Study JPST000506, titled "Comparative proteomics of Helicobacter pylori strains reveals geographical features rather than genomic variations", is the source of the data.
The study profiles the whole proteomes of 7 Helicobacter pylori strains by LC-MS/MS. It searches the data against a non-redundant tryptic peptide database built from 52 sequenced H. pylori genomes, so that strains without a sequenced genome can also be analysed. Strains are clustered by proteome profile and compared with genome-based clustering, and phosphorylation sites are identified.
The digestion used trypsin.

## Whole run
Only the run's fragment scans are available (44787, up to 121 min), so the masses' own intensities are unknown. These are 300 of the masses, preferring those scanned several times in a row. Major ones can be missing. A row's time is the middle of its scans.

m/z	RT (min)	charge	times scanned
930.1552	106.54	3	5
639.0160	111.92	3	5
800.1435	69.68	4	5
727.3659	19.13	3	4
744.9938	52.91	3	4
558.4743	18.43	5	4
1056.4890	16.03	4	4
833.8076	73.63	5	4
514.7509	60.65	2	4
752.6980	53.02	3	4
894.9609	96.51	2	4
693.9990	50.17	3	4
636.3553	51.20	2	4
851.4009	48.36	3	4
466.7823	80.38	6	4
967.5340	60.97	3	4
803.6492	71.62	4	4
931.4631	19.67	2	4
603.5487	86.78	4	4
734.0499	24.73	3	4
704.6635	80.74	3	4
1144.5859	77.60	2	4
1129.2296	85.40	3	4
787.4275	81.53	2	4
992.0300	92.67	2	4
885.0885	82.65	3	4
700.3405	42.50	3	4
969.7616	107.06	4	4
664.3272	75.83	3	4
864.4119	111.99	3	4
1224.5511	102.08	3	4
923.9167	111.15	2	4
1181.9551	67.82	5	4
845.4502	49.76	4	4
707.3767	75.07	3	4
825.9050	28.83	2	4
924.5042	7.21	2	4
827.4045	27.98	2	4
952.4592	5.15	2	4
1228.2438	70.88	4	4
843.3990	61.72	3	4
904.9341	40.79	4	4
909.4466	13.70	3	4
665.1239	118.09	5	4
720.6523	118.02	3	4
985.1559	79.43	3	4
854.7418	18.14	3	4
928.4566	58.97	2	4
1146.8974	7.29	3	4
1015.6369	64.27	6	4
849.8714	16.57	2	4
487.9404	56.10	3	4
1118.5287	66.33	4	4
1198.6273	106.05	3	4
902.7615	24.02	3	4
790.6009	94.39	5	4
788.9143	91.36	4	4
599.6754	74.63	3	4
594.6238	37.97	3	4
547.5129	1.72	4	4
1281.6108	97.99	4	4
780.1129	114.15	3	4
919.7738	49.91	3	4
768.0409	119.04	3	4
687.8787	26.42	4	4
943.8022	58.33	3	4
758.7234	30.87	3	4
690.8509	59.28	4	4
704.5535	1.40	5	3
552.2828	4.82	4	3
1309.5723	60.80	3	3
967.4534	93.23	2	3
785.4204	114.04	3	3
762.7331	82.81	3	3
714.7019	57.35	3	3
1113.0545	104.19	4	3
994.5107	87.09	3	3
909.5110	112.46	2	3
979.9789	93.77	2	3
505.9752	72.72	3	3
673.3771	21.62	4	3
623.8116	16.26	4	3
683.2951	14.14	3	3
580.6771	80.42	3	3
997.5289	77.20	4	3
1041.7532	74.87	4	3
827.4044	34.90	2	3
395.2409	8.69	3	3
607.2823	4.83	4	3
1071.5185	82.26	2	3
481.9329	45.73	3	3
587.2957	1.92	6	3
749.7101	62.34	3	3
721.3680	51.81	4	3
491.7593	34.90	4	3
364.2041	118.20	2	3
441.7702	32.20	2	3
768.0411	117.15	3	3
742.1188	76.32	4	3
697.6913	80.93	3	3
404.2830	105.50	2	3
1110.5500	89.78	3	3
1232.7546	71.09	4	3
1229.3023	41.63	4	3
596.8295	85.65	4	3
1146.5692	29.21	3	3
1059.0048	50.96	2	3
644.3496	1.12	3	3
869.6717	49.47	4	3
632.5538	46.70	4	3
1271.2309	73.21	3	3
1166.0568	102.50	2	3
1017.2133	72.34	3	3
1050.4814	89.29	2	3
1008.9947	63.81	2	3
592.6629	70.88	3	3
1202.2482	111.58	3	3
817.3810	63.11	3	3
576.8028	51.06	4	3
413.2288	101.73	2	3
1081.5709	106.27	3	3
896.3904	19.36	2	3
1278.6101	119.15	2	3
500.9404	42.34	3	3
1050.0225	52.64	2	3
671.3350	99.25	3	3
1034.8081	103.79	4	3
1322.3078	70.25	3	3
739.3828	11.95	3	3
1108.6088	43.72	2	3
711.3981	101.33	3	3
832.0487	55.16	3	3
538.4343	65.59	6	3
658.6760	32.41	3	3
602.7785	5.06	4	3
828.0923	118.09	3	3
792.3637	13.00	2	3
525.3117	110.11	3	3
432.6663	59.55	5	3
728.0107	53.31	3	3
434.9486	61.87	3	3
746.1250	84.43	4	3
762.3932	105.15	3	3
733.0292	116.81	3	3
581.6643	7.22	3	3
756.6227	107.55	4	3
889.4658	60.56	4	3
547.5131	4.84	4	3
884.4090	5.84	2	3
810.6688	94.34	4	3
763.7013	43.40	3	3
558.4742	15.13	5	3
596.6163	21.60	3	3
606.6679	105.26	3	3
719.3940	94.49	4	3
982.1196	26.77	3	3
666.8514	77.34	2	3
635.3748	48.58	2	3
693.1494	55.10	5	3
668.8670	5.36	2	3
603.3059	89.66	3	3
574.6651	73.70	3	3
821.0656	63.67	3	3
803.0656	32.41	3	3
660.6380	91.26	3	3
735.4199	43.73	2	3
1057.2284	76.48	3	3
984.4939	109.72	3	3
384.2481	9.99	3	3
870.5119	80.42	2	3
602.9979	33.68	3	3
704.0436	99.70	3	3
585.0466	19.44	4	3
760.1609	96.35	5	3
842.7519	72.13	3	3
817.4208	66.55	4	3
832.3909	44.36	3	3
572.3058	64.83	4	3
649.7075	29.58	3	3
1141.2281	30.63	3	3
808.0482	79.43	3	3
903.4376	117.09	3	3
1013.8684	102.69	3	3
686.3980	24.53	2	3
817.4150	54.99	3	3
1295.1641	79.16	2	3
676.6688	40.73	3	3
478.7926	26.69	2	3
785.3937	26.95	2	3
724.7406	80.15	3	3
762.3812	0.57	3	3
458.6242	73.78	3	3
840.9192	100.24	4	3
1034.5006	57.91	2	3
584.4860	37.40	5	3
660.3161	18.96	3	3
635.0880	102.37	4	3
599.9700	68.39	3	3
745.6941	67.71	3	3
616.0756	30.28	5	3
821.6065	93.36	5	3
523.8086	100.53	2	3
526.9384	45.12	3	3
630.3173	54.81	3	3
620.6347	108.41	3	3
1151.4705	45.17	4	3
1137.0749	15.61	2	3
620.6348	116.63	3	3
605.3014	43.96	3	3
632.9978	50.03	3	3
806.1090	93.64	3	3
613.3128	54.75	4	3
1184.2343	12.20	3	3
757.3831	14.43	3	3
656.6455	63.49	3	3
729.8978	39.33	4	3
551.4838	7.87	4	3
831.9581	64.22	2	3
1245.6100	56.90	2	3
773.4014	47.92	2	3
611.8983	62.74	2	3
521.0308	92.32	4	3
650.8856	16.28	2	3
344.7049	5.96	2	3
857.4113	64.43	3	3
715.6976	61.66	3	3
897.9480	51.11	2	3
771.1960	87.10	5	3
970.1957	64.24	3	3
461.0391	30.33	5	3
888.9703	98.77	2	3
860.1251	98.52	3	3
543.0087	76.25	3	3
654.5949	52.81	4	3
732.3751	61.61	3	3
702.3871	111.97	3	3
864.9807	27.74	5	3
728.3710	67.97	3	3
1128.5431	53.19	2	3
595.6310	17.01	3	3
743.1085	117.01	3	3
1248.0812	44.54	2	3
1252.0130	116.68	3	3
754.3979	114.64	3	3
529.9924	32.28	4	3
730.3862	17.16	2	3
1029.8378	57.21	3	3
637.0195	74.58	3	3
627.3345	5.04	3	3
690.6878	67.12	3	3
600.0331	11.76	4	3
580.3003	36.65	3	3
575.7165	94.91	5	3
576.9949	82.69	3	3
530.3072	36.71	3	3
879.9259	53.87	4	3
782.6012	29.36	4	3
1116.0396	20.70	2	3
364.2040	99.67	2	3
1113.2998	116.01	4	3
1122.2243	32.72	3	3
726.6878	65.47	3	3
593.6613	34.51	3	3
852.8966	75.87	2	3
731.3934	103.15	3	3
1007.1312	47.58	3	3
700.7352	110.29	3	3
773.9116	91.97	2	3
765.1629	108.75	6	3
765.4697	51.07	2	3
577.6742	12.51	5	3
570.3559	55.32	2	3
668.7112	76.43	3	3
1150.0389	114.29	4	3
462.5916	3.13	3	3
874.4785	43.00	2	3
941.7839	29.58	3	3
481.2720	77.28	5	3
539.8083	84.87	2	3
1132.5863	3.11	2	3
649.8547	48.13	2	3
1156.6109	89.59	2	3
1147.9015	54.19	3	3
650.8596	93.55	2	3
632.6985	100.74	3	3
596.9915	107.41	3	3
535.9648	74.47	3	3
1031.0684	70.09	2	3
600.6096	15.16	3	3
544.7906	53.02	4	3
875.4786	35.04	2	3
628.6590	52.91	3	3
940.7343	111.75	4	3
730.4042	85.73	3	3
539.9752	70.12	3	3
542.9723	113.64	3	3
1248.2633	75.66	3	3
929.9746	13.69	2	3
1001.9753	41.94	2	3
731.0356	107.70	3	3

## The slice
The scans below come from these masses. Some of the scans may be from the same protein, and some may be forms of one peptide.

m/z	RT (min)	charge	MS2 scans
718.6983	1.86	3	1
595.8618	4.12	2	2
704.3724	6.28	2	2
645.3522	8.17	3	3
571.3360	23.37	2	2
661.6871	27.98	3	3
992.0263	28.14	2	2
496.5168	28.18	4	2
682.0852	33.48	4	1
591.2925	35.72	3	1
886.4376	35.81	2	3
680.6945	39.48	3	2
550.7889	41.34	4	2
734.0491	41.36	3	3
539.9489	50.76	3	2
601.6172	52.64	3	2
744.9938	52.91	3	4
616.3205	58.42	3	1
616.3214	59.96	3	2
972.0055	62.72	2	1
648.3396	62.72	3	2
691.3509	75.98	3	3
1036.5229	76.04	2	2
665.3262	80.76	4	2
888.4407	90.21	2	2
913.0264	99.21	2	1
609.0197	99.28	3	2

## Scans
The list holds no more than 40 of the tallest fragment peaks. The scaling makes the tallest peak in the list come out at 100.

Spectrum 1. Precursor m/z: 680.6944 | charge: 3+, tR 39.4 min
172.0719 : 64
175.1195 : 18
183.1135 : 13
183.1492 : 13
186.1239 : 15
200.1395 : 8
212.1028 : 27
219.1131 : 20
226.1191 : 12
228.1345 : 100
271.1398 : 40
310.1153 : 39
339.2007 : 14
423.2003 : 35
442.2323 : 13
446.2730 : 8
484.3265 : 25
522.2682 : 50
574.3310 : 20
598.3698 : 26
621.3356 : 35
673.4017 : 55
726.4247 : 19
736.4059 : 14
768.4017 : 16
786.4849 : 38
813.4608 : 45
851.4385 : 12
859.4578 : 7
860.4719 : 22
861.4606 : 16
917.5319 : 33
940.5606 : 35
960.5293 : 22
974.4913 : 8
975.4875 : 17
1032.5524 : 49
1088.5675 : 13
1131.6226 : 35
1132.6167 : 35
Interpretation: DH[+57.0215]LVVFTPNFSQNPLVR
Confidence in the match: 35%
Also possible: [+57.0215]-DHLVVFTPNFSQNPLVR (30%); D[+57.0215]HLVVFTPNFSQNPLVR (5%); other (30%)
The fragments leave the site open.
Identified fragments for the leading candidate:
y1 175.1195
b3^2+ 212.1028
b2 310.1153
b3 423.2003
y4 484.3265
b4 522.2682
y5 598.3698
b5 621.3356
y6 726.4247
b6 768.4017
y7 813.4608
b7-H2O 851.4385
y8 960.5293

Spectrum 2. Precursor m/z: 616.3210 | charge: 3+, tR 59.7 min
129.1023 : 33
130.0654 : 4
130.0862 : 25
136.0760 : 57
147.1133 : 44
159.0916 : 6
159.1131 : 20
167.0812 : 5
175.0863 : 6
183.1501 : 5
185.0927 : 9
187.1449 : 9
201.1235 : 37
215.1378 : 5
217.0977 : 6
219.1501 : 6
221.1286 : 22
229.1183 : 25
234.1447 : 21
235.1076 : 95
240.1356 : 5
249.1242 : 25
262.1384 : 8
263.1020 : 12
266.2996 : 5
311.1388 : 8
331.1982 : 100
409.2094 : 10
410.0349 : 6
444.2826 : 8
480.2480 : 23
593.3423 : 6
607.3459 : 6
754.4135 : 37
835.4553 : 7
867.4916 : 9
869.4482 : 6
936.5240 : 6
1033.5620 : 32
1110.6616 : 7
Interpretation: VEGSLEYTTLFYIPSK
Confidence in the match: 99%
Identified fragments:
y1-H2O 129.1023
y1-NH3 130.0862
imm. Y 136.0760
y1 147.1133
int(PS-H2O) 167.0812
int(PS) 185.0927
int(TL-CO) 187.1449
a2 201.1235
int(TL) 215.1378
b2 229.1183
y2 234.1447
int(FY) 311.1388
y3 331.1982
y4 444.2826
y5 607.3459
y6 754.4135
y7 867.4916

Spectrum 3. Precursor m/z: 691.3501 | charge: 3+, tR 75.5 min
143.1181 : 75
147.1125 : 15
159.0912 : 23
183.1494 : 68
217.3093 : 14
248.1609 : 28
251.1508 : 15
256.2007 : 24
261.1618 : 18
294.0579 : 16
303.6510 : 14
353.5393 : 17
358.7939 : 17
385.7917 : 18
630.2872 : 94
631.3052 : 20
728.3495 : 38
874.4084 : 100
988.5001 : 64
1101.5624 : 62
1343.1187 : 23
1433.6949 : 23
Interpretation: YSEHIPFPIFLTYTDTK
Confidence in the match: 90%
Identified fragments:
y1 147.1125
y2 248.1609
int(HI) 251.1508
int(IF) 261.1618
b5 630.2872
y6 728.3495
b7 874.4084
y8 988.5001
y9 1101.5624

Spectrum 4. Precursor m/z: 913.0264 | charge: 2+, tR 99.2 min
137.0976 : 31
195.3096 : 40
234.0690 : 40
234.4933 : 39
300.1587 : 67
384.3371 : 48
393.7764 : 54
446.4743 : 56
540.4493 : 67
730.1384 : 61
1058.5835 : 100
Interpretation: EVALLAGLIAEQLGGDKK
Confidence in the match: 60%
Also possible: other (40%)
Identified fragments:
b3 300.1587
y10 1058.5835

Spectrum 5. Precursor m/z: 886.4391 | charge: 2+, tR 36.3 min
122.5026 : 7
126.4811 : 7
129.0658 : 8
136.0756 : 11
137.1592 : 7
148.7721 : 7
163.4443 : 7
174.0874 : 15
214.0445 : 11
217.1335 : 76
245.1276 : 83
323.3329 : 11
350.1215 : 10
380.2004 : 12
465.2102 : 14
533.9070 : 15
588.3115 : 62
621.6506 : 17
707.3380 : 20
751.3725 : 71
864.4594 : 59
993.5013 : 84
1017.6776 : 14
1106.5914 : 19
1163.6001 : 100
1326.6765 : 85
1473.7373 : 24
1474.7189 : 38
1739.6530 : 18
Interpretation: NSPFYGLELYGEVQR
Confidence in the match: 99%
Identified fragments:
imm. Y 136.0756
a2 174.0874
int(PF-CO) 217.1335
int(PF) 245.1276
int(PFYG) 465.2102
y5 588.3115
int(PFYGLE) 707.3380
y6 751.3725
y7 864.4594
y8 993.5013
y9 1106.5914
y10 1163.6001
y11 1326.6765
y12 1473.7373
y12 isotope 1474.7189

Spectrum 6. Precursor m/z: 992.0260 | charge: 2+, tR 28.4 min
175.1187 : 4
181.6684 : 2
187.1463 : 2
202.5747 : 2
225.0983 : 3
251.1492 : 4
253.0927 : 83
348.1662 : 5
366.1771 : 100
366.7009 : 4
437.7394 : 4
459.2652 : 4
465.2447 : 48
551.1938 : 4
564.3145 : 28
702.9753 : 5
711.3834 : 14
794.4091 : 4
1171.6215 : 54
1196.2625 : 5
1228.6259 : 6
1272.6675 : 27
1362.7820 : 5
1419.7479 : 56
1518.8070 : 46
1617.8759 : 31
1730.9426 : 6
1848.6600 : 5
Interpretation: DHLVVFTPNFSQNPLVR
Confidence in the match: 90%
Identified fragments:
y1 175.1187
a2 225.0983
int(HL) 251.1492
b2 253.0927
b3-H2O 348.1662
b3 366.1771
b4 465.2447
b5 564.3145
b6 711.3834
y10 1171.6215
y11 1272.6675
y12 1419.7479
y13 1518.8070
y14 1617.8759

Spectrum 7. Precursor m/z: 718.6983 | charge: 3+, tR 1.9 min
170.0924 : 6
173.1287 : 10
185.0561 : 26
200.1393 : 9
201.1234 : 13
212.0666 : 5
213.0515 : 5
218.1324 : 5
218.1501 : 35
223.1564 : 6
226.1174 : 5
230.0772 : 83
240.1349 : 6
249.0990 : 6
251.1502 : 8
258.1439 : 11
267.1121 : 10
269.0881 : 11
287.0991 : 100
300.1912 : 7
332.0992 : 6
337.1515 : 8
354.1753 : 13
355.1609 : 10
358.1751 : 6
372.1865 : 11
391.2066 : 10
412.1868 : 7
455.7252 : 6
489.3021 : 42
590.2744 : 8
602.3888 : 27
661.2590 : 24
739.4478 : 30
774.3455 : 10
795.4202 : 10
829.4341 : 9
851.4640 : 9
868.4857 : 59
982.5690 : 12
Interpretation: DNGIGMDKNDLIEHLGTIAK
Confidence in the match: 90%
Identified fragments:
y2-H2O 200.1393
y2-NH3 201.1234
b2-H2O 212.0666
b2-NH3 213.0515
y2 218.1501
int(HL-CO) 223.1564
b2 230.0772
int(EH-H2O) 249.0990
int(HL) 251.1502
int(EH) 267.1121
b3-H2O 269.0881
b3 287.0991
int(DKN) 358.1751
y5 489.3021
y6 602.3888
y7 739.4478
y8-NH3 851.4640
y8 868.4857

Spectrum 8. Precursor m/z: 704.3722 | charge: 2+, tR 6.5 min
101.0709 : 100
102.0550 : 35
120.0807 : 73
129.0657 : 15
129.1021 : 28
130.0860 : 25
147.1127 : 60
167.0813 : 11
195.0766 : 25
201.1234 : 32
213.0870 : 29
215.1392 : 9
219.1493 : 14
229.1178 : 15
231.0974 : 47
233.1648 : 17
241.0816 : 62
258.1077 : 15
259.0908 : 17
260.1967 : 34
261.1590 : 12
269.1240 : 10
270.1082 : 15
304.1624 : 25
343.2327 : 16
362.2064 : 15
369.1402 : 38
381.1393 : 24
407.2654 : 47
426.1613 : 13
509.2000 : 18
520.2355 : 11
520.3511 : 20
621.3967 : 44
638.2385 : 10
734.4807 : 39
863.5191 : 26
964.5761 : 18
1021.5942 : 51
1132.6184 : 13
Interpretation: EEQGTEITLFLK
Confidence in the match: 99%
Identified fragments:
imm. Q 101.0709
a1 102.0550
imm. F 120.0807
y1-H2O 129.1021
y1-NH3 130.0860
y1 147.1127
int(IT) 215.1392
a2 231.0974
int(LF-CO) 233.1648
b2-H2O 241.0816
int(EQ) 258.1077
b2 259.0908
y2 260.1967
int(LF) 261.1590
int(TLF) 362.2064
b3-H2O 369.1402
y3 407.2654
b4-H2O 426.1613
y4 520.3511
y5 621.3967
y6 734.4807
y7 863.5191
y8 964.5761
y9 1021.5942
y10-NH3 1132.6184

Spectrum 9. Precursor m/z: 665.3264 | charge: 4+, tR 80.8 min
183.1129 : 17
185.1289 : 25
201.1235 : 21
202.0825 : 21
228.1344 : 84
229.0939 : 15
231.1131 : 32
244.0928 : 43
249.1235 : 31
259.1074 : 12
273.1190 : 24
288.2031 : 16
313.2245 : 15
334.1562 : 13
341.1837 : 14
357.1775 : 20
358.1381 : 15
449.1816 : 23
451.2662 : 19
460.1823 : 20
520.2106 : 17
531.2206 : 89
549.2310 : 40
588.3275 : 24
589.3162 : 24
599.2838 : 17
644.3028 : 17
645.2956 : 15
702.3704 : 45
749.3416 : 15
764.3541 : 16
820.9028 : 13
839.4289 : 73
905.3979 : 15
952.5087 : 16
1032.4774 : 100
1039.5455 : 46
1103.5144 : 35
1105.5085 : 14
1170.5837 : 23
Interpretation: EFSNAIQDILNNEMSIHNHYIR
Confidence in the match: 99%
Identified fragments:
int(SI-H2O) 183.1129
int(AI) 185.1289
int(SI) 201.1235
int(SN) 202.0825
int(LN) 228.1344
int(NN) 229.0939
int(QD) 244.0928
a2 249.1235
b2-H2O 259.1074
int(SNA) 273.1190
y2 288.2031
int(IQD) 357.1775
int(NNE) 358.1381
y3 451.2662
b4-H2O 460.1823
b5-H2O 531.2206
b5 549.2310
y4 588.3275
b6-H2O 644.3028
b6-NH3 645.2956
y5 702.3704
y12^2+ 764.3541
y13^2+ 820.9028
y6 839.4289
b8 905.3979
y7 952.5087
y8 1039.5455
y9 1170.5837

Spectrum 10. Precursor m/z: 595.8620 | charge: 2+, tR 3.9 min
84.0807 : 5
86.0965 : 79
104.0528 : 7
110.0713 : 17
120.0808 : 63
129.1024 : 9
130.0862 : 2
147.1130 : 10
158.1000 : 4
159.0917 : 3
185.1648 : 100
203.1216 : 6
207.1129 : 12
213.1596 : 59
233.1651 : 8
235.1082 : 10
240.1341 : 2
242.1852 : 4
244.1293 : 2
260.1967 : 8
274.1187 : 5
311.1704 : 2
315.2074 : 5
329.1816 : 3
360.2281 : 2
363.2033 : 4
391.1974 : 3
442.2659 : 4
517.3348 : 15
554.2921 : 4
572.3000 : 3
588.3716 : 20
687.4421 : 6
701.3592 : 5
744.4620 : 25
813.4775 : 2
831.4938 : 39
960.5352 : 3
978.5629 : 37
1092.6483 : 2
Interpretation: VLFSGVAGSLIK
Confidence in the match: 99%
Identified fragments:
imm. K-NH3 84.0807
imm. L/I 86.0965
imm. F 120.0808
y1-H2O 129.1024
y1-NH3 130.0862
y1 147.1130
a2 185.1648
int(FS-CO) 207.1129
b2 213.1596
int(FS) 235.1082
y2-H2O 242.1852
int(SGV) 244.1293
y2 260.1967
int(AGSL) 329.1816
b3 360.2281
int(FSGV) 391.1974
y5 517.3348
y6 588.3716
y7 687.4421
y8 744.4620
y9-H2O 813.4775
y9 831.4938
y10 978.5629

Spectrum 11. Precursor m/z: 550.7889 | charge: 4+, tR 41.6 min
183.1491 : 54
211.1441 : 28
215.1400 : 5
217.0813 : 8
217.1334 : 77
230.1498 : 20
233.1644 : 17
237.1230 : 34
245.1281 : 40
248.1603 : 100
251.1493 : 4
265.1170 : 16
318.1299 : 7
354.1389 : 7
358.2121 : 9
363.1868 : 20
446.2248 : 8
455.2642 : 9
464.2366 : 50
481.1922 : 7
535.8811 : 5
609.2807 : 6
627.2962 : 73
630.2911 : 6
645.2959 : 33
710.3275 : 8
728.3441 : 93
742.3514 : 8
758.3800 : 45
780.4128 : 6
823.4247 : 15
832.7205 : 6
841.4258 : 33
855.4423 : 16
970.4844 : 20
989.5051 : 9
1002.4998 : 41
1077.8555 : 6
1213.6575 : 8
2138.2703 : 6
Against scan 3, this peptide measures about 128.10 Da heavier. The peaks in common include scan 3's y2 and y6. Moved by the same mass: that scan's b5 to 758.3800 (b6 here), b7 to 1002.4998 (b8 here).
Interpretation: KYSEHIPFPIFLTYTDTK
Confidence in the match: 99%
Identified fragments:
int(IP-CO) 183.1491
int(IP) 211.1441
int(LT) 215.1400
int(SE) 217.0813
int(PF-CO) 217.1334
y2-H2O 230.1498
int(TY-CO) 237.1230
int(PF) 245.1281
y2 248.1603
int(HI) 251.1493
int(TY) 265.1170
int(TDT) 318.1299
int(SEH) 354.1389
int(IPF) 358.2121
y3 363.1868
y4-H2O 446.2248
int(IPFP) 455.2642
y4 464.2366
int(TYTD) 481.1922
y5-H2O 609.2807
y5 627.2962
b5 645.2959
y6-H2O 710.3275
y6 728.3441
b6 758.3800
y7-H2O 823.4247
y7 841.4258
b7 855.4423
y8-H2O 970.4844
b8 1002.4998

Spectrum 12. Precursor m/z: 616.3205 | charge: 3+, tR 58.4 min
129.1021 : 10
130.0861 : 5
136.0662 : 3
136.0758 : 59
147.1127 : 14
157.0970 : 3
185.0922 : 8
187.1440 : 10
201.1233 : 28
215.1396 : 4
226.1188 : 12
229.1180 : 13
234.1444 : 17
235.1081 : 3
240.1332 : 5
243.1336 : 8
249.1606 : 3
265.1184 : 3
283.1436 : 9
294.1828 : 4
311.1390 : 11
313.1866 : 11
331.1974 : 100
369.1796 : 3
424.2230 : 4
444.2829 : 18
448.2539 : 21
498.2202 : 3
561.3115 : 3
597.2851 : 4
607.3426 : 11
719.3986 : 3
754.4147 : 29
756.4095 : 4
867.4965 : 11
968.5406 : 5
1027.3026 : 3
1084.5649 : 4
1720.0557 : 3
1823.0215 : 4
Same precursor as scan 2. Recurring here: scan 2's b2, y1, y2, y3, y4, y5, y6 and y7.
Interpretation: VEGSLEYTTLFYIPSK
Confidence in the match: 99%
Identified fragments:
y1-H2O 129.1021
y1-NH3 130.0861
imm. Y 136.0758
y1 147.1127
y3-H2O^2+ 157.0970
int(PS) 185.0922
int(TL-CO) 187.1440
a2 201.1233
int(TL) 215.1396
b2 229.1180
y2 234.1444
int(LE) 243.1336
int(YT) 265.1184
int(FY-CO) 283.1436
int(FY) 311.1390
y3-H2O 313.1866
y3 331.1974
int(LFY) 424.2230
y4 444.2829
b6-H2O 597.2851
y5 607.3426
y6 754.4147
y7 867.4965
y8 968.5406

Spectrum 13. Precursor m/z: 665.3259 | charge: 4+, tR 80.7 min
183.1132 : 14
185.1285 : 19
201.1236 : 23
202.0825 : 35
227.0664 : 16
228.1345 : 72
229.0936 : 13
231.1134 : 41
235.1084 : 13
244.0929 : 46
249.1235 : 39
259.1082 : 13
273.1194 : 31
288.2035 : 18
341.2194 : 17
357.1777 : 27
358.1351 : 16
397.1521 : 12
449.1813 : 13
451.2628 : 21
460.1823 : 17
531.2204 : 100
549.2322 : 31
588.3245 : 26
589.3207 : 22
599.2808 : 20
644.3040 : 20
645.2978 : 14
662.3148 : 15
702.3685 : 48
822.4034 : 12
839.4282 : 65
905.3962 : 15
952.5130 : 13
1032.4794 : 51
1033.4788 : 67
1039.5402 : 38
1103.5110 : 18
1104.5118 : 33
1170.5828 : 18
The same precursor as scan 9 and at about the same time. The peaks in common include that scan's y2, y3, y4, y5, y6, y7, y8 and y9.
Interpretation: EFSNAIQDILNNEMSIHNHYIR
Confidence in the match: 99%
Identified fragments:
int(SI-H2O) 183.1132
int(AI) 185.1285
int(SI) 201.1236
int(SN) 202.0825
int(LN) 228.1345
int(NN) 229.0936
int(FS) 235.1084
int(QD) 244.0929
a2 249.1235
b2-H2O 259.1082
int(SNA) 273.1194
y2 288.2035
int(ILN) 341.2194
int(IQD) 357.1777
int(NNE) 358.1351
y3 451.2628
b4-H2O 460.1823
b5-H2O 531.2204
b5 549.2322
y4 588.3245
b6-H2O 644.3040
b6-H2O isotope 645.2978
b6 662.3148
y5 702.3685
y6-NH3 822.4034
y6 839.4282
b8 905.3962
y7 952.5130
y8 1039.5402
b19^2+ 1104.5118
y9 1170.5828

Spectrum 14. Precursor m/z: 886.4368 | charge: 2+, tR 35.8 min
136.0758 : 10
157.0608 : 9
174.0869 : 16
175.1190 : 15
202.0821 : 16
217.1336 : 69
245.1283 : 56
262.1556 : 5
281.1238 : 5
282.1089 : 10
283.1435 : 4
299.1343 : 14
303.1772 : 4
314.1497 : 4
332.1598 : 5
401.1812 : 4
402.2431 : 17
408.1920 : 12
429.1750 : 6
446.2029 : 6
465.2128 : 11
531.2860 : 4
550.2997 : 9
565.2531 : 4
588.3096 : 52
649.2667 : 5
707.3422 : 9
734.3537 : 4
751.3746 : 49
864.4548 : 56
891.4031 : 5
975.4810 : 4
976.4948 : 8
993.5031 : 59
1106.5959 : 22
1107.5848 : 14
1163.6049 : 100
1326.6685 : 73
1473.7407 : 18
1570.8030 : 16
Same precursor as scan 5. The peaks in common include scan 5's y5, y6, y7, y8, y9, y10, y11 and y12.
Interpretation: NSPFYGLELYGEVQR
Confidence in the match: 99%
Identified fragments:
imm. Y 136.0758
a2 174.0869
y1 175.1190
b2 202.0821
int(PF-CO) 217.1336
int(PF) 245.1283
b3-H2O 281.1238
b3-NH3 282.1089
b3 299.1343
y2 303.1772
int(SPF-H2O) 314.1497
int(SPF) 332.1598
y3 402.2431
int(PFY) 408.1920
b4-NH3 429.1750
b4 446.2029
int(PFYG) 465.2128
y4 531.2860
y5 588.3096
b6-NH3 649.2667
int(PFYGLE) 707.3422
y6-NH3 734.3537
y6 751.3746
y7 864.4548
y8-H2O 975.4810
y8 993.5031
y9 1106.5959
y9 isotope 1107.5848
y10 1163.6049
y11 1326.6685
y12 1473.7407
y13 1570.8030

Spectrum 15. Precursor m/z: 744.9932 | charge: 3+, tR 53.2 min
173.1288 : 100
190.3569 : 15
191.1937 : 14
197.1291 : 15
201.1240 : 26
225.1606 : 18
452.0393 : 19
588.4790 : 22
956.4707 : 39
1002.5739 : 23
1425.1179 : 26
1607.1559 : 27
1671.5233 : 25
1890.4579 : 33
Interpretation: SISDNADEEANMSFDAFLEK
Confidence in the match: 60%
Also possible: other (40%)
Identified fragments:
a2 173.1288
b2 201.1240
y8 956.4707

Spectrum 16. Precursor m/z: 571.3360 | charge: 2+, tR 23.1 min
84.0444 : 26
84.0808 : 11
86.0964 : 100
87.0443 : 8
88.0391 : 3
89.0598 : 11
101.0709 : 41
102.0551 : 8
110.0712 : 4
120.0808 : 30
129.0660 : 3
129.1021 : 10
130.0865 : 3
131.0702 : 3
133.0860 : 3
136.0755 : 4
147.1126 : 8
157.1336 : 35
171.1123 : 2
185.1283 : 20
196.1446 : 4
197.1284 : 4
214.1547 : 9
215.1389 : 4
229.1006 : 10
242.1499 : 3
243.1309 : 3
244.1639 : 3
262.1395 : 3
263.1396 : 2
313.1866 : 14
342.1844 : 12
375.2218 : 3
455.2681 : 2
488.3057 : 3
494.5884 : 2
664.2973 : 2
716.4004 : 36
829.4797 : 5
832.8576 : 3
Interpretation: ALQIPMLLDK
Confidence in the match: 99%
Identified fragments:
imm. Q-NH3 84.0444
imm. K-NH3 84.0808
imm. L/I 86.0964
imm. D 88.0391
imm. Q 101.0709
y1-H2O 129.1021
y1-NH3 130.0865
y1 147.1126
a2 157.1336
b2 185.1283
int(LQ-CO) 214.1547
int(PM) 229.1006
int(LQ) 242.1499
y2 262.1395
b3 313.1866
int(IPM) 342.1844
y3 375.2218
int(IPML) 455.2681
y4 488.3057
y6 716.4004
y7 829.4797

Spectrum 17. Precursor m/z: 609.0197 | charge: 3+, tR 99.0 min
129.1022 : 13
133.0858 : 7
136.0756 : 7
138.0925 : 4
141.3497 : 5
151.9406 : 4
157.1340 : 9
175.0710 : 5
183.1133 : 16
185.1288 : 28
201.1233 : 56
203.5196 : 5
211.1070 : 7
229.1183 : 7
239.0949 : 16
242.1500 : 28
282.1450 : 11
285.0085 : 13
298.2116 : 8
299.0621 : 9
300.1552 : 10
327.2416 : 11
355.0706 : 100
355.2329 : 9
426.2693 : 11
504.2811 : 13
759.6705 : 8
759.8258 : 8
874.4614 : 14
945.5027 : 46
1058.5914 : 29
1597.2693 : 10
Interpretation: EVALLAGLIAEQLGGDKK
Confidence in the match: 90%
Identified fragments:
y1-H2O 129.1022
a2 201.1233
b2-H2O 211.1070
b2 229.1183
int(LAG) 242.1500
b3-H2O 282.1450
int(ALL) 298.2116
b3 300.1552
int(LLAG) 355.2329
y5 504.2811
y8 874.4614
y9 945.5027
y10 1058.5914

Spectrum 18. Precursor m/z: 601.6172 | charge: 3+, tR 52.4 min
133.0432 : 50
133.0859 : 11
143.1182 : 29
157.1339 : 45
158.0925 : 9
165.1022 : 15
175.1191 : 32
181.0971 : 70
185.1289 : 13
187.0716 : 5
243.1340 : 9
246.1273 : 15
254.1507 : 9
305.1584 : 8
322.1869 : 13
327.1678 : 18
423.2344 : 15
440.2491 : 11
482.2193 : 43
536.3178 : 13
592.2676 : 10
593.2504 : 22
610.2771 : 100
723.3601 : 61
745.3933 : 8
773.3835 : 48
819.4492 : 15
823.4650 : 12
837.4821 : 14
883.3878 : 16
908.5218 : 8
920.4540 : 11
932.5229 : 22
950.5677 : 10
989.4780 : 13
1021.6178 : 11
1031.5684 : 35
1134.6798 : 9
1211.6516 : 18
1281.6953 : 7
Interpretation: LPTQFGEFC[+57.0215]IQC[+57.0215]FR
Confidence in the match: 99%
Identified fragments:
imm. C(cam) 133.0432
y1-NH3 158.0925
y1 175.1191
int(GE) 187.0716
y2-NH3 305.1584
y2 322.1869
int(PTQ) 327.1678
b4 440.2491
y3 482.2193
y4-H2O 592.2676
y4-NH3 593.2504
y4 610.2771
y5 723.3601
a7 745.3933
b7 773.3835
y6 883.3878
b8 920.4540

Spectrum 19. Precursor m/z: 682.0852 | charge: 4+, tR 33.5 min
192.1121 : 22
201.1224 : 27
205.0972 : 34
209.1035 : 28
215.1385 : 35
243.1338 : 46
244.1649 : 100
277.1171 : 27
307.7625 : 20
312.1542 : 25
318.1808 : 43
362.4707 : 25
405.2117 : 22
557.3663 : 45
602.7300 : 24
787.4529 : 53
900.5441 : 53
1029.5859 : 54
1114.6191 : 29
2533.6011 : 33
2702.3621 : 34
Interpretation: unassigned

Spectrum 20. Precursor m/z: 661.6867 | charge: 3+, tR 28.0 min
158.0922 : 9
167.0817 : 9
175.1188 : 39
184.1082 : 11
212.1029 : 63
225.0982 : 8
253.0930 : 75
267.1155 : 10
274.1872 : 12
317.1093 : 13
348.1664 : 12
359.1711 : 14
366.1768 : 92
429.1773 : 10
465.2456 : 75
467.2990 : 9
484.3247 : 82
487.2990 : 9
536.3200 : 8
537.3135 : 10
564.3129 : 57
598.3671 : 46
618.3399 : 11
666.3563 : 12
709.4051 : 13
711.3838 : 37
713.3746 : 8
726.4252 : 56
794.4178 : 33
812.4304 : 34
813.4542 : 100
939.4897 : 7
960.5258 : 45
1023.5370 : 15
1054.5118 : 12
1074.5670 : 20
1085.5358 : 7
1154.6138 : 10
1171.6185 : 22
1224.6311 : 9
The same neutral mass as scan 6, at another charge and at about the same time. Shared peaks include scan 6's b2, b3, b4, b5, b6, y1 and y10.
Interpretation: DHLVVFTPNFSQNPLVR
Confidence in the match: 99%
Identified fragments:
y1-NH3 158.0922
y1 175.1188
int(PN-CO) 184.1082
int(PN) 212.1029
a2 225.0982
b2 253.0930
y2 274.1872
b3-H2O 348.1664
int(PNF) 359.1711
b3 366.1768
b4 465.2456
y4-NH3 467.2990
y4 484.3247
a5 536.3200
b5 564.3129
y5 598.3671
y6-NH3 709.4051
b6 711.3838
y6 726.4252
b7-H2O 794.4178
b7 812.4304
y7 813.4542
y8 960.5258
y9 1074.5670
y10 1171.6185

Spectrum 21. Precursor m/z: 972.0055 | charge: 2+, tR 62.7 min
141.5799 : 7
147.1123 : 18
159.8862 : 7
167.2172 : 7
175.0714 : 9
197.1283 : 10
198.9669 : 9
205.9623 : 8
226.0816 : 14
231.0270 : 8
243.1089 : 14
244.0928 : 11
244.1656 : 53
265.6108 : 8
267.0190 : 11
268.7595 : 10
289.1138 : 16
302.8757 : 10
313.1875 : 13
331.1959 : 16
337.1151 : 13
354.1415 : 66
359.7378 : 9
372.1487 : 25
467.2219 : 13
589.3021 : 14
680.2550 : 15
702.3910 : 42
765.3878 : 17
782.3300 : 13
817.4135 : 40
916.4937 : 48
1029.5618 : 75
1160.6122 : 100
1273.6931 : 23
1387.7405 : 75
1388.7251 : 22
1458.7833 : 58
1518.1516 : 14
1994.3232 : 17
Interpretation: ENQLANLMIVDLNAQTR
Confidence in the match: 99%
Identified fragments:
b2-H2O 226.0816
int(NQ) 243.1089
b2 244.0928
int(QLA) 313.1875
b3-H2O 354.1415
b3 372.1487
b4-H2O 467.2219
y5 589.3021
y6 702.3910
b7-H2O 765.3878
y7 817.4135
y8 916.4937
y9 1029.5618
y10 1160.6122
y11 1273.6931
y12 1387.7405
y12 isotope 1388.7251
y13 1458.7833

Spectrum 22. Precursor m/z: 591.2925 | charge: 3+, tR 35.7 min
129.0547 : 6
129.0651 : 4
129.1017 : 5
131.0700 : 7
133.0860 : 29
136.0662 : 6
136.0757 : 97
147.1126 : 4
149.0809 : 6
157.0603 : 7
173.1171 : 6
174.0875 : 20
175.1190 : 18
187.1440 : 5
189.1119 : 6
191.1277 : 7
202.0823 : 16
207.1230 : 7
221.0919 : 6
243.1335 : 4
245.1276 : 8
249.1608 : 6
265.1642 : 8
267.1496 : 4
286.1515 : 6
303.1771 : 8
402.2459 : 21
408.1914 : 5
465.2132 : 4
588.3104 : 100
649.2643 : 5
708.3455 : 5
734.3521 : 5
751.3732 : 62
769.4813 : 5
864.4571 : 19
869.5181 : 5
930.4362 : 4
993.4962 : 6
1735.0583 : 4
Same neutral mass as scan 14, at another charge and at about the same time. The peaks in common include scan 14's b2, y1, y2, y3, y5, y6, y7 and y8.
Interpretation: NSPFYGLELYGEVQR
Confidence in the match: 99%
Identified fragments:
imm. Y 136.0757
a2 174.0875
y1 175.1190
b2 202.0823
int(YG) 221.0919
int(LE) 243.1335
int(PF) 245.1276
y2-NH3 286.1515
y2 303.1771
y3 402.2459
int(PFY) 408.1914
int(PFYG) 465.2132
y5 588.3104
b6-NH3 649.2643
y6-NH3 734.3521
y6 751.3732
y7 864.4571
y8 993.4962

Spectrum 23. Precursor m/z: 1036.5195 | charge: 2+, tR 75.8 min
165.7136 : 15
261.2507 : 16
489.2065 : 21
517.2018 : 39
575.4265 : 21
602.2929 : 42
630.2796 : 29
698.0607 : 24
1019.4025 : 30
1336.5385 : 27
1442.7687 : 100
Interpretation: YSEHIPFPIFLTYTDTK
Confidence in the match: 60%
Also possible: other (40%)
Identified fragments:
a4 489.2065
b4 517.2018
a5 602.2929
b5 630.2796
y12 1442.7687

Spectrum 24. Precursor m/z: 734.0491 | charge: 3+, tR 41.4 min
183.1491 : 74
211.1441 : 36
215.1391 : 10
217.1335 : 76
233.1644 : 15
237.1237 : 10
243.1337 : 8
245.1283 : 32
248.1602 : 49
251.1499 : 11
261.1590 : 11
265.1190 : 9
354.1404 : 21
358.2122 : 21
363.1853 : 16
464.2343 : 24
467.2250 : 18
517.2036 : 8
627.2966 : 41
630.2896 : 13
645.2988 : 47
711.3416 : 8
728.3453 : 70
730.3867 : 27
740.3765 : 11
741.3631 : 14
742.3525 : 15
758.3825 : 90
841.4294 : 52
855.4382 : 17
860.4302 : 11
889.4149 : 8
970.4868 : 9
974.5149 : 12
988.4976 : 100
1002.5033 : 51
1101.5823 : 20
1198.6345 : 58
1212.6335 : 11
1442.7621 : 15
The same neutral mass as scan 11, at another charge and at about the same time. Shared peaks include that scan's b7, b8, y2, y3, y4, y5, y6 and y7.
Interpretation: KYSEHIPFPIFLTYTDTK
Confidence in the match: 99%
Identified fragments:
int(IP-CO) 183.1491
int(IP) 211.1441
int(LT) 215.1391
int(PF-CO) 217.1335
int(IF-CO) 233.1644
int(TY-CO) 237.1237
int(PF) 245.1283
y2 248.1602
int(HI) 251.1499
int(IF) 261.1590
int(TY) 265.1190
int(SEH) 354.1404
int(IPF) 358.2122
y3 363.1853
y4 464.2343
int(SEHI) 467.2250
int(YSEH) 517.2036
y5 627.2966
b5 645.2988
y6 728.3453
a6 730.3867
b6-H2O 740.3765
b6-NH3 741.3631
b6 758.3825
y7 841.4294
b7 855.4382
y8-H2O 970.4868
a8 974.5149
y8 988.4976
b8 1002.5033
y9 1101.5823
y10 1198.6345
b10 1212.6335
y12 1442.7621

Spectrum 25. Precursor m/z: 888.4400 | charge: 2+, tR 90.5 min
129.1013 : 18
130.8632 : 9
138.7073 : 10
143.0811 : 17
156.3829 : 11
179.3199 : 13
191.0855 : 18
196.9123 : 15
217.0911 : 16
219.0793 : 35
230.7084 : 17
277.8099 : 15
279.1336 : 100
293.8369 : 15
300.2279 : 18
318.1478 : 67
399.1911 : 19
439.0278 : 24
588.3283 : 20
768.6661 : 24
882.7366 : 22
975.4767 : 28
Interpretation: SMVLEQLEEELEAQK
Confidence in the match: 90%
Identified fragments:
y1-H2O 129.1013
a2 191.0855
b2 219.0793
b3 318.1478
y5 588.3283
y8 975.4767

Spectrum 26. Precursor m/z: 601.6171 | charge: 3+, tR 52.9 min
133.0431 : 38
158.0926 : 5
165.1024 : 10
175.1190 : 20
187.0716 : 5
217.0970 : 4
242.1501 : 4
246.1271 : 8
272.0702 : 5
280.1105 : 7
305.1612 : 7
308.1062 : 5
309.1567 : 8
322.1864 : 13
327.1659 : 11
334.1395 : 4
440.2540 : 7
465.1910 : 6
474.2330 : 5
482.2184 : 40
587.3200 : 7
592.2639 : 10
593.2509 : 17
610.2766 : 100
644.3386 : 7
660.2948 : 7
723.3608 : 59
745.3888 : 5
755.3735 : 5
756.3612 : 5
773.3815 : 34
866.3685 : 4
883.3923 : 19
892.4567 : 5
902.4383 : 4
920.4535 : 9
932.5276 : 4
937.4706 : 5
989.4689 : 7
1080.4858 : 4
Same precursor as scan 18. The peaks in common include that scan's b7, b8, y1, y2, y3, y4, y5 and y6.
Interpretation: LPTQFGEFC[+57.0215]IQC[+57.0215]FR
Confidence in the match: 99%
Identified fragments:
imm. C(cam) 133.0431
y1-NH3 158.0926
y1 175.1190
int(GE) 187.0716
int(IQ) 242.1501
int(FC[+57.0215]-CO) 280.1105
y2-NH3 305.1612
int(FC[+57.0215]) 308.1062
int(PTQ-H2O) 309.1567
y2 322.1864
int(PTQ) 327.1659
int(FGE) 334.1395
b4 440.2540
y3-NH3 465.1910
int(PTQF) 474.2330
y3 482.2184
b5 587.3200
y4-H2O 592.2639
y4-NH3 593.2509
y4 610.2766
b6 644.3386
int(PTQFGE) 660.2948
y5 723.3608
a7 745.3888
b7-H2O 755.3735
b7-NH3 756.3612
b7 773.3815
y6-NH3 866.3685
y6 883.3923
a8 892.4567
b8-H2O 902.4383
b8 920.4535
b9 1080.4858

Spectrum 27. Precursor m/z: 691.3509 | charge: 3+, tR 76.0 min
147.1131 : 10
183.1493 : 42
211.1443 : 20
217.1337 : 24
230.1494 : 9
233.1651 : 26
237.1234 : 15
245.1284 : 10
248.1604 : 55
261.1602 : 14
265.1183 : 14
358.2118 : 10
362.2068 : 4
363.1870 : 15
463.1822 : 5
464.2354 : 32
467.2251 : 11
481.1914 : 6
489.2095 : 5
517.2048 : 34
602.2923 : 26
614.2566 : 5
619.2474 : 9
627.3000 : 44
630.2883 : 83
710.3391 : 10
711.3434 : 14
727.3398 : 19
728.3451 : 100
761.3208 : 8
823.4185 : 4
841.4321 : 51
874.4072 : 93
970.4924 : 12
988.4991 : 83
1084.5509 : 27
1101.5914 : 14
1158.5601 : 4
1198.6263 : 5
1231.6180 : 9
Same precursor as scan 3. The peaks in common include that scan's b5, b7, y1, y2, y6 and y8.
Interpretation: YSEHIPFPIFLTYTDTK
Confidence in the match: 99%
Identified fragments:
y1 147.1131
int(IP-CO) 183.1493
int(IP) 211.1443
int(PF-CO) 217.1337
y2-H2O 230.1494
int(IF-CO) 233.1651
int(TY-CO) 237.1234
int(PF) 245.1284
y2 248.1604
int(IF) 261.1602
int(TY) 265.1183
int(IPF) 358.2118
int(FLT) 362.2068
y3 363.1870
y4 464.2354
int(SEHI) 467.2251
int(TYTD) 481.1914
a4 489.2095
b4 517.2048
a5 602.2923
y5 627.3000
b5 630.2883
y6-H2O 710.3391
b6 727.3398
y6 728.3451
y7-H2O 823.4185
y7 841.4321
b7 874.4072
y8-H2O 970.4924
y8 988.4991
b9 1084.5509
y9 1101.5914
y10 1198.6263
b10 1231.6180

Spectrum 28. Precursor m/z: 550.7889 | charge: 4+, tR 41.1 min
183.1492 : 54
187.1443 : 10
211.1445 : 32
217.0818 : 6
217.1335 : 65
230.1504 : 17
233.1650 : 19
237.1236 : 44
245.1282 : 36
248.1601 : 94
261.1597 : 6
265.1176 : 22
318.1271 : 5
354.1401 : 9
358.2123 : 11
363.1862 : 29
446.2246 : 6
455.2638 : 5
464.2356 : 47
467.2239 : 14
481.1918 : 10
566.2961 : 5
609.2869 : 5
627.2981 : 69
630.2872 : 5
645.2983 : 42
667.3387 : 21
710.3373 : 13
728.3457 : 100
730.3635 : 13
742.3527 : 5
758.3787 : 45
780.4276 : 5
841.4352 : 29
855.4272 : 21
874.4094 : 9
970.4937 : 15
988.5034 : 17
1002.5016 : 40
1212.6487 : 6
Same precursor as scan 11. Recurring here: scan 11's b7, b8, y2, y3, y4, y5, y6 and y7.
Interpretation: KYSEHIPFPIFLTYTDTK
Confidence in the match: 99%
Identified fragments:
int(IP-CO) 183.1492
int(IP) 211.1445
int(SE) 217.0818
int(PF-CO) 217.1335
y2-H2O 230.1504
int(IF-CO) 233.1650
int(TY-CO) 237.1236
int(PF) 245.1282
y2 248.1601
int(IF) 261.1597
int(TY) 265.1176
int(TDT) 318.1271
int(SEH) 354.1401
int(IPF) 358.2123
y3 363.1862
y4-H2O 446.2246
int(IPFP) 455.2638
y4 464.2356
int(SEHI) 467.2239
int(TYTD) 481.1918
y5-H2O 609.2869
y5 627.2981
b5 645.2983
y6-H2O 710.3373
y6 728.3457
b6 758.3787
y7 841.4352
b7 855.4272
y8-H2O 970.4937
y8 988.5034
b8 1002.5016
b10 1212.6487

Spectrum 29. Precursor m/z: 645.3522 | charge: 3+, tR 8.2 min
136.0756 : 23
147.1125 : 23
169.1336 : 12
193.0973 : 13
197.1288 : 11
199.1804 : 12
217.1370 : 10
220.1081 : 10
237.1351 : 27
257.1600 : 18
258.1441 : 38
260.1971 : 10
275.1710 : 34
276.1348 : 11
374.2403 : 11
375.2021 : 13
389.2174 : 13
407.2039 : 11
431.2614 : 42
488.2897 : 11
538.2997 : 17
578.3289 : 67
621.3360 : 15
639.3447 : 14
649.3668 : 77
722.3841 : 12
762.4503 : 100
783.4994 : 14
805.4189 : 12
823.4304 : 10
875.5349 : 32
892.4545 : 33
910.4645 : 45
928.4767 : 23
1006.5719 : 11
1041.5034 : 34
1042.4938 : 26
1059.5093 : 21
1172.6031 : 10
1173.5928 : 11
Interpretation: VHSTLTTTSMILAFGVQK
Confidence in the match: 99%
Identified fragments:
y1 147.1125
b2 237.1351
y2-H2O 257.1600
y2-NH3 258.1441
y2 275.1710
int(AFG) 276.1348
y3 374.2403
int(AFGV) 375.2021
int(LAFG) 389.2174
b4-H2O 407.2039
y4 431.2614
b5 538.2997
y5 578.3289
b6-H2O 621.3360
b6 639.3447
y6 649.3668
b7-H2O 722.3841
y7 762.4503
b8-H2O 823.4304
y8 875.5349
b9-H2O 910.4645
b9 928.4767
y9 1006.5719
b10-H2O 1041.5034
b10-H2O isotope 1042.4938
b10 1059.5093
b11 1172.6031
b11 isotope 1173.5928

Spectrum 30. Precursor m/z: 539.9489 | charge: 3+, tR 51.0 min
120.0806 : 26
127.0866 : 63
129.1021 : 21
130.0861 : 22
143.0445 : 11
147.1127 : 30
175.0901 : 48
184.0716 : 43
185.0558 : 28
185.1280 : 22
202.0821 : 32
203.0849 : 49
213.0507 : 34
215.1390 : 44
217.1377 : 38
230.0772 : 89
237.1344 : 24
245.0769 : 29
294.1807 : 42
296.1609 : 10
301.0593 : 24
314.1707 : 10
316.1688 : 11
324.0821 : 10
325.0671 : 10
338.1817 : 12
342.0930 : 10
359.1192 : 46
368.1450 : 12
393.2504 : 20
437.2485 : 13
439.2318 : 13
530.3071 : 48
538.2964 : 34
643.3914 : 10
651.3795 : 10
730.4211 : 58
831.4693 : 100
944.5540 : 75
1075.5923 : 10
Interpretation: NDEIAMLTSLHVFK
Confidence in the match: 99%
Identified fragments:
imm. F 120.0806
y1-H2O 129.1021
y1-NH3 130.0861
y1 147.1127
int(AM-CO) 175.0901
int(IA) 185.1280
a2 202.0821
int(AM) 203.0849
b2-NH3 213.0507
int(LT) 215.1390
b2 230.0772
int(HV) 237.1344
int(DE) 245.0769
y2 294.1807
int(EIA-H2O) 296.1609
int(EIA) 314.1707
int(IAM) 316.1688
int(SLH) 338.1817
b3-NH3 342.0930
b3 359.1192
y3 393.2504
int(SLHV) 437.2485
int(TSLH) 439.2318
y4 530.3071
y9^2+ 538.2964
y5 643.3914
y6 730.4211
y7 831.4693
y8 944.5540
y9 1075.5923

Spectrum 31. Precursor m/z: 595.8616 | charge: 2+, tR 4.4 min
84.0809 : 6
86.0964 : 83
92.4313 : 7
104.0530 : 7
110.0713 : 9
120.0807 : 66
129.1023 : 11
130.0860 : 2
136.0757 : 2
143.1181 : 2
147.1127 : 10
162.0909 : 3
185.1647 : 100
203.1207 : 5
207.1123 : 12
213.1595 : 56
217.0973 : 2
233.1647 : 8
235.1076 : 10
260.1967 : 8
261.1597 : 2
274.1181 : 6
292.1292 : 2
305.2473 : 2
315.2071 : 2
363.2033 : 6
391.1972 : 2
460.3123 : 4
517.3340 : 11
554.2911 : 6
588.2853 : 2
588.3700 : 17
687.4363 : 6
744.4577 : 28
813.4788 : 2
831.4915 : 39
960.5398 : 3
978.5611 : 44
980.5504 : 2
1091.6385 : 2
Same precursor as scan 10. Recurring here: scan 10's y1, y2, y5, y6, y7, y8, y9 and y10.
Interpretation: VLFSGVAGSLIK
Confidence in the match: 99%
Identified fragments:
imm. K-NH3 84.0809
imm. L/I 86.0964
imm. F 120.0807
y1-H2O 129.1023
y1-NH3 130.0860
y1 147.1127
a2 185.1647
int(FS-CO) 207.1123
b2 213.1595
int(FS-H2O) 217.0973
int(LF-CO) 233.1647
int(FS) 235.1076
y2 260.1967
int(LF) 261.1597
int(FSG-H2O) 274.1181
int(FSG) 292.1292
int(FSGV) 391.1972
y4 460.3123
y5 517.3340
y6 588.3700
y7 687.4363
y8 744.4577
y9-H2O 813.4788
y9 831.4915
y10 978.5611
y11 1091.6385

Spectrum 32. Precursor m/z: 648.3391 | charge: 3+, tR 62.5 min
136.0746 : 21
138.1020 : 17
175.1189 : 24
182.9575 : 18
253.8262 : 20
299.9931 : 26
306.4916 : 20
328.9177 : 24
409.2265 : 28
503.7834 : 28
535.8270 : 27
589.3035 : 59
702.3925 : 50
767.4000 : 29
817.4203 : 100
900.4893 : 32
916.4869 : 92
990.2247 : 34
The same neutral mass as scan 21, at another charge and at about the same time. Recurring here: that scan's y5, y6, y7 and y8.
Interpretation: ENQLANLMIVDLNAQTR
Confidence in the match: 90%
Identified fragments:
y1 175.1189
y5 589.3035
y6 702.3925
y7 817.4203
y8 916.4869

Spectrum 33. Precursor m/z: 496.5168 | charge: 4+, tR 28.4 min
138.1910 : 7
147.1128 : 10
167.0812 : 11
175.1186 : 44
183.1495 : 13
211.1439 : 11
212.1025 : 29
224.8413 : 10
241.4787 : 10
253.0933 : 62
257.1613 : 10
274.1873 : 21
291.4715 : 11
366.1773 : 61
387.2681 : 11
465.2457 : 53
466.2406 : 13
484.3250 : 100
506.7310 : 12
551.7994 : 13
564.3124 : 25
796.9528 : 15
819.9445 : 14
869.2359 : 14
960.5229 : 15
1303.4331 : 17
The same neutral mass as scan 20, in a different charge state and at about the same time. Recurring here: that scan's b2, b3, b4, b5, y1, y2, y4 and y8.
Interpretation: DHLVVFTPNFSQNPLVR
Confidence in the match: 99%
Identified fragments:
y1 175.1186
int(PL-CO) 183.1495
int(PL) 211.1439
int(PN) 212.1025
b2 253.0933
y2-NH3 257.1613
y2 274.1873
b3 366.1773
y3 387.2681
b4 465.2457
b4 isotope 466.2406
y4 484.3250
b5 564.3124
y8 960.5229

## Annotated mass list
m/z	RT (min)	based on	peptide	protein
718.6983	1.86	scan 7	DNGIGMDKNDLIEHLGTIAK	htpG
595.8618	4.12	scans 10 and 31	VLFSGVAGSLIK	a variant or close relative of Aminodeoxyfutalosine nucleosidase (A0AAX0RL35)
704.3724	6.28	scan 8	EEQGTEITLFLK	htpG
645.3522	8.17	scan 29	VHSTLTTTSMILAFGVQK	Aminodeoxyfutalosine nucleosidase (A0AAX0RL35)
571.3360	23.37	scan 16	ALQIPMLLDK	a variant or close relative of pyrC'
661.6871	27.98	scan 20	DHLVVFTPNFSQNPLVR	ribA
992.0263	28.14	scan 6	DHLVVFTPNFSQNPLVR	ribA
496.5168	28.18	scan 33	DHLVVFTPNFSQNPLVR	ribA
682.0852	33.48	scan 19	not assigned	-
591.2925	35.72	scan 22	NSPFYGLELYGEVQR	pyrC'
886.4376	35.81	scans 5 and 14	NSPFYGLELYGEVQR	pyrC'
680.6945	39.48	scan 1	DH[+57.0215]LVVFTPNFSQNPLVR (only a guess)	ribA, if the peptide is right
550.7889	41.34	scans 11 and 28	KYSEHIPFPIFLTYTDTK	htpG
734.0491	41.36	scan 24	KYSEHIPFPIFLTYTDTK	htpG
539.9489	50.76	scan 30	NDEIAMLTSLHVFK	a variant or close relative of pyrC'
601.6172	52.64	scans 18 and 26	LPTQFGEFC[+57.0215]IQC[+57.0215]FR	a variant or close relative of ribA
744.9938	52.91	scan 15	SISDNADEEANMSFDAFLEK (uncertain)	Aminodeoxyfutalosine nucleosidase (A0AAX0RL35), if the peptide is right
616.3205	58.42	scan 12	VEGSLEYTTLFYIPSK	htpG
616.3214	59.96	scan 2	VEGSLEYTTLFYIPSK	htpG
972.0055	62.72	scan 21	ENQLANLMIVDLNAQTR	pyrC'
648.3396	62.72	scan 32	ENQLANLMIVDLNAQTR	pyrC'
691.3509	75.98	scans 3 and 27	YSEHIPFPIFLTYTDTK	htpG
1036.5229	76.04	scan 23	YSEHIPFPIFLTYTDTK (uncertain)	htpG, if the peptide is right
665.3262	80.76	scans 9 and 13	EFSNAIQDILNNEMSIHNHYIR	tenA
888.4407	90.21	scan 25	SMVLEQLEEELEAQK	a variant or close relative of rny
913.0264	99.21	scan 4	EVALLAGLIAEQLGGDKK (uncertain)	rny, if the peptide is right
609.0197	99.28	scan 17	EVALLAGLIAEQLGGDKK	rny

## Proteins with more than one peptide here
- Scans 2, 3, 7, 8, 11, 12, 24, 27 and 28: 5 peptides of Chaperone protein HtpG (htpG, A0AAE7P6Z3). These scans cover residues 79-98, 167-178, 196-213 and 273-288 of its 621 residues. Scan 23 may belong here too.
- Scans 5, 14, 16, 21, 22, 30 and 32: 4 peptides of Probable dihydroorotase-like protein (pyrC', O25045) or of its close relatives.
- Scans 6, 18, 20, 26 and 33: 2 peptides of GTP cyclohydrolase-2 (ribA, O08315) or of its close relatives. Scan 1 may belong here too.
- Scans 10, 29 and 31: 2 peptides of Aminodeoxyfutalosine nucleosidase (BB432_01310, A0AAX0RL35) or of its close relatives. Scan 15 may belong here too.
- Scans 17 and 25: 2 peptides of Ribonuclease Y (rny, Q9ZL83) or of its close relatives. Scan 4 may belong here too.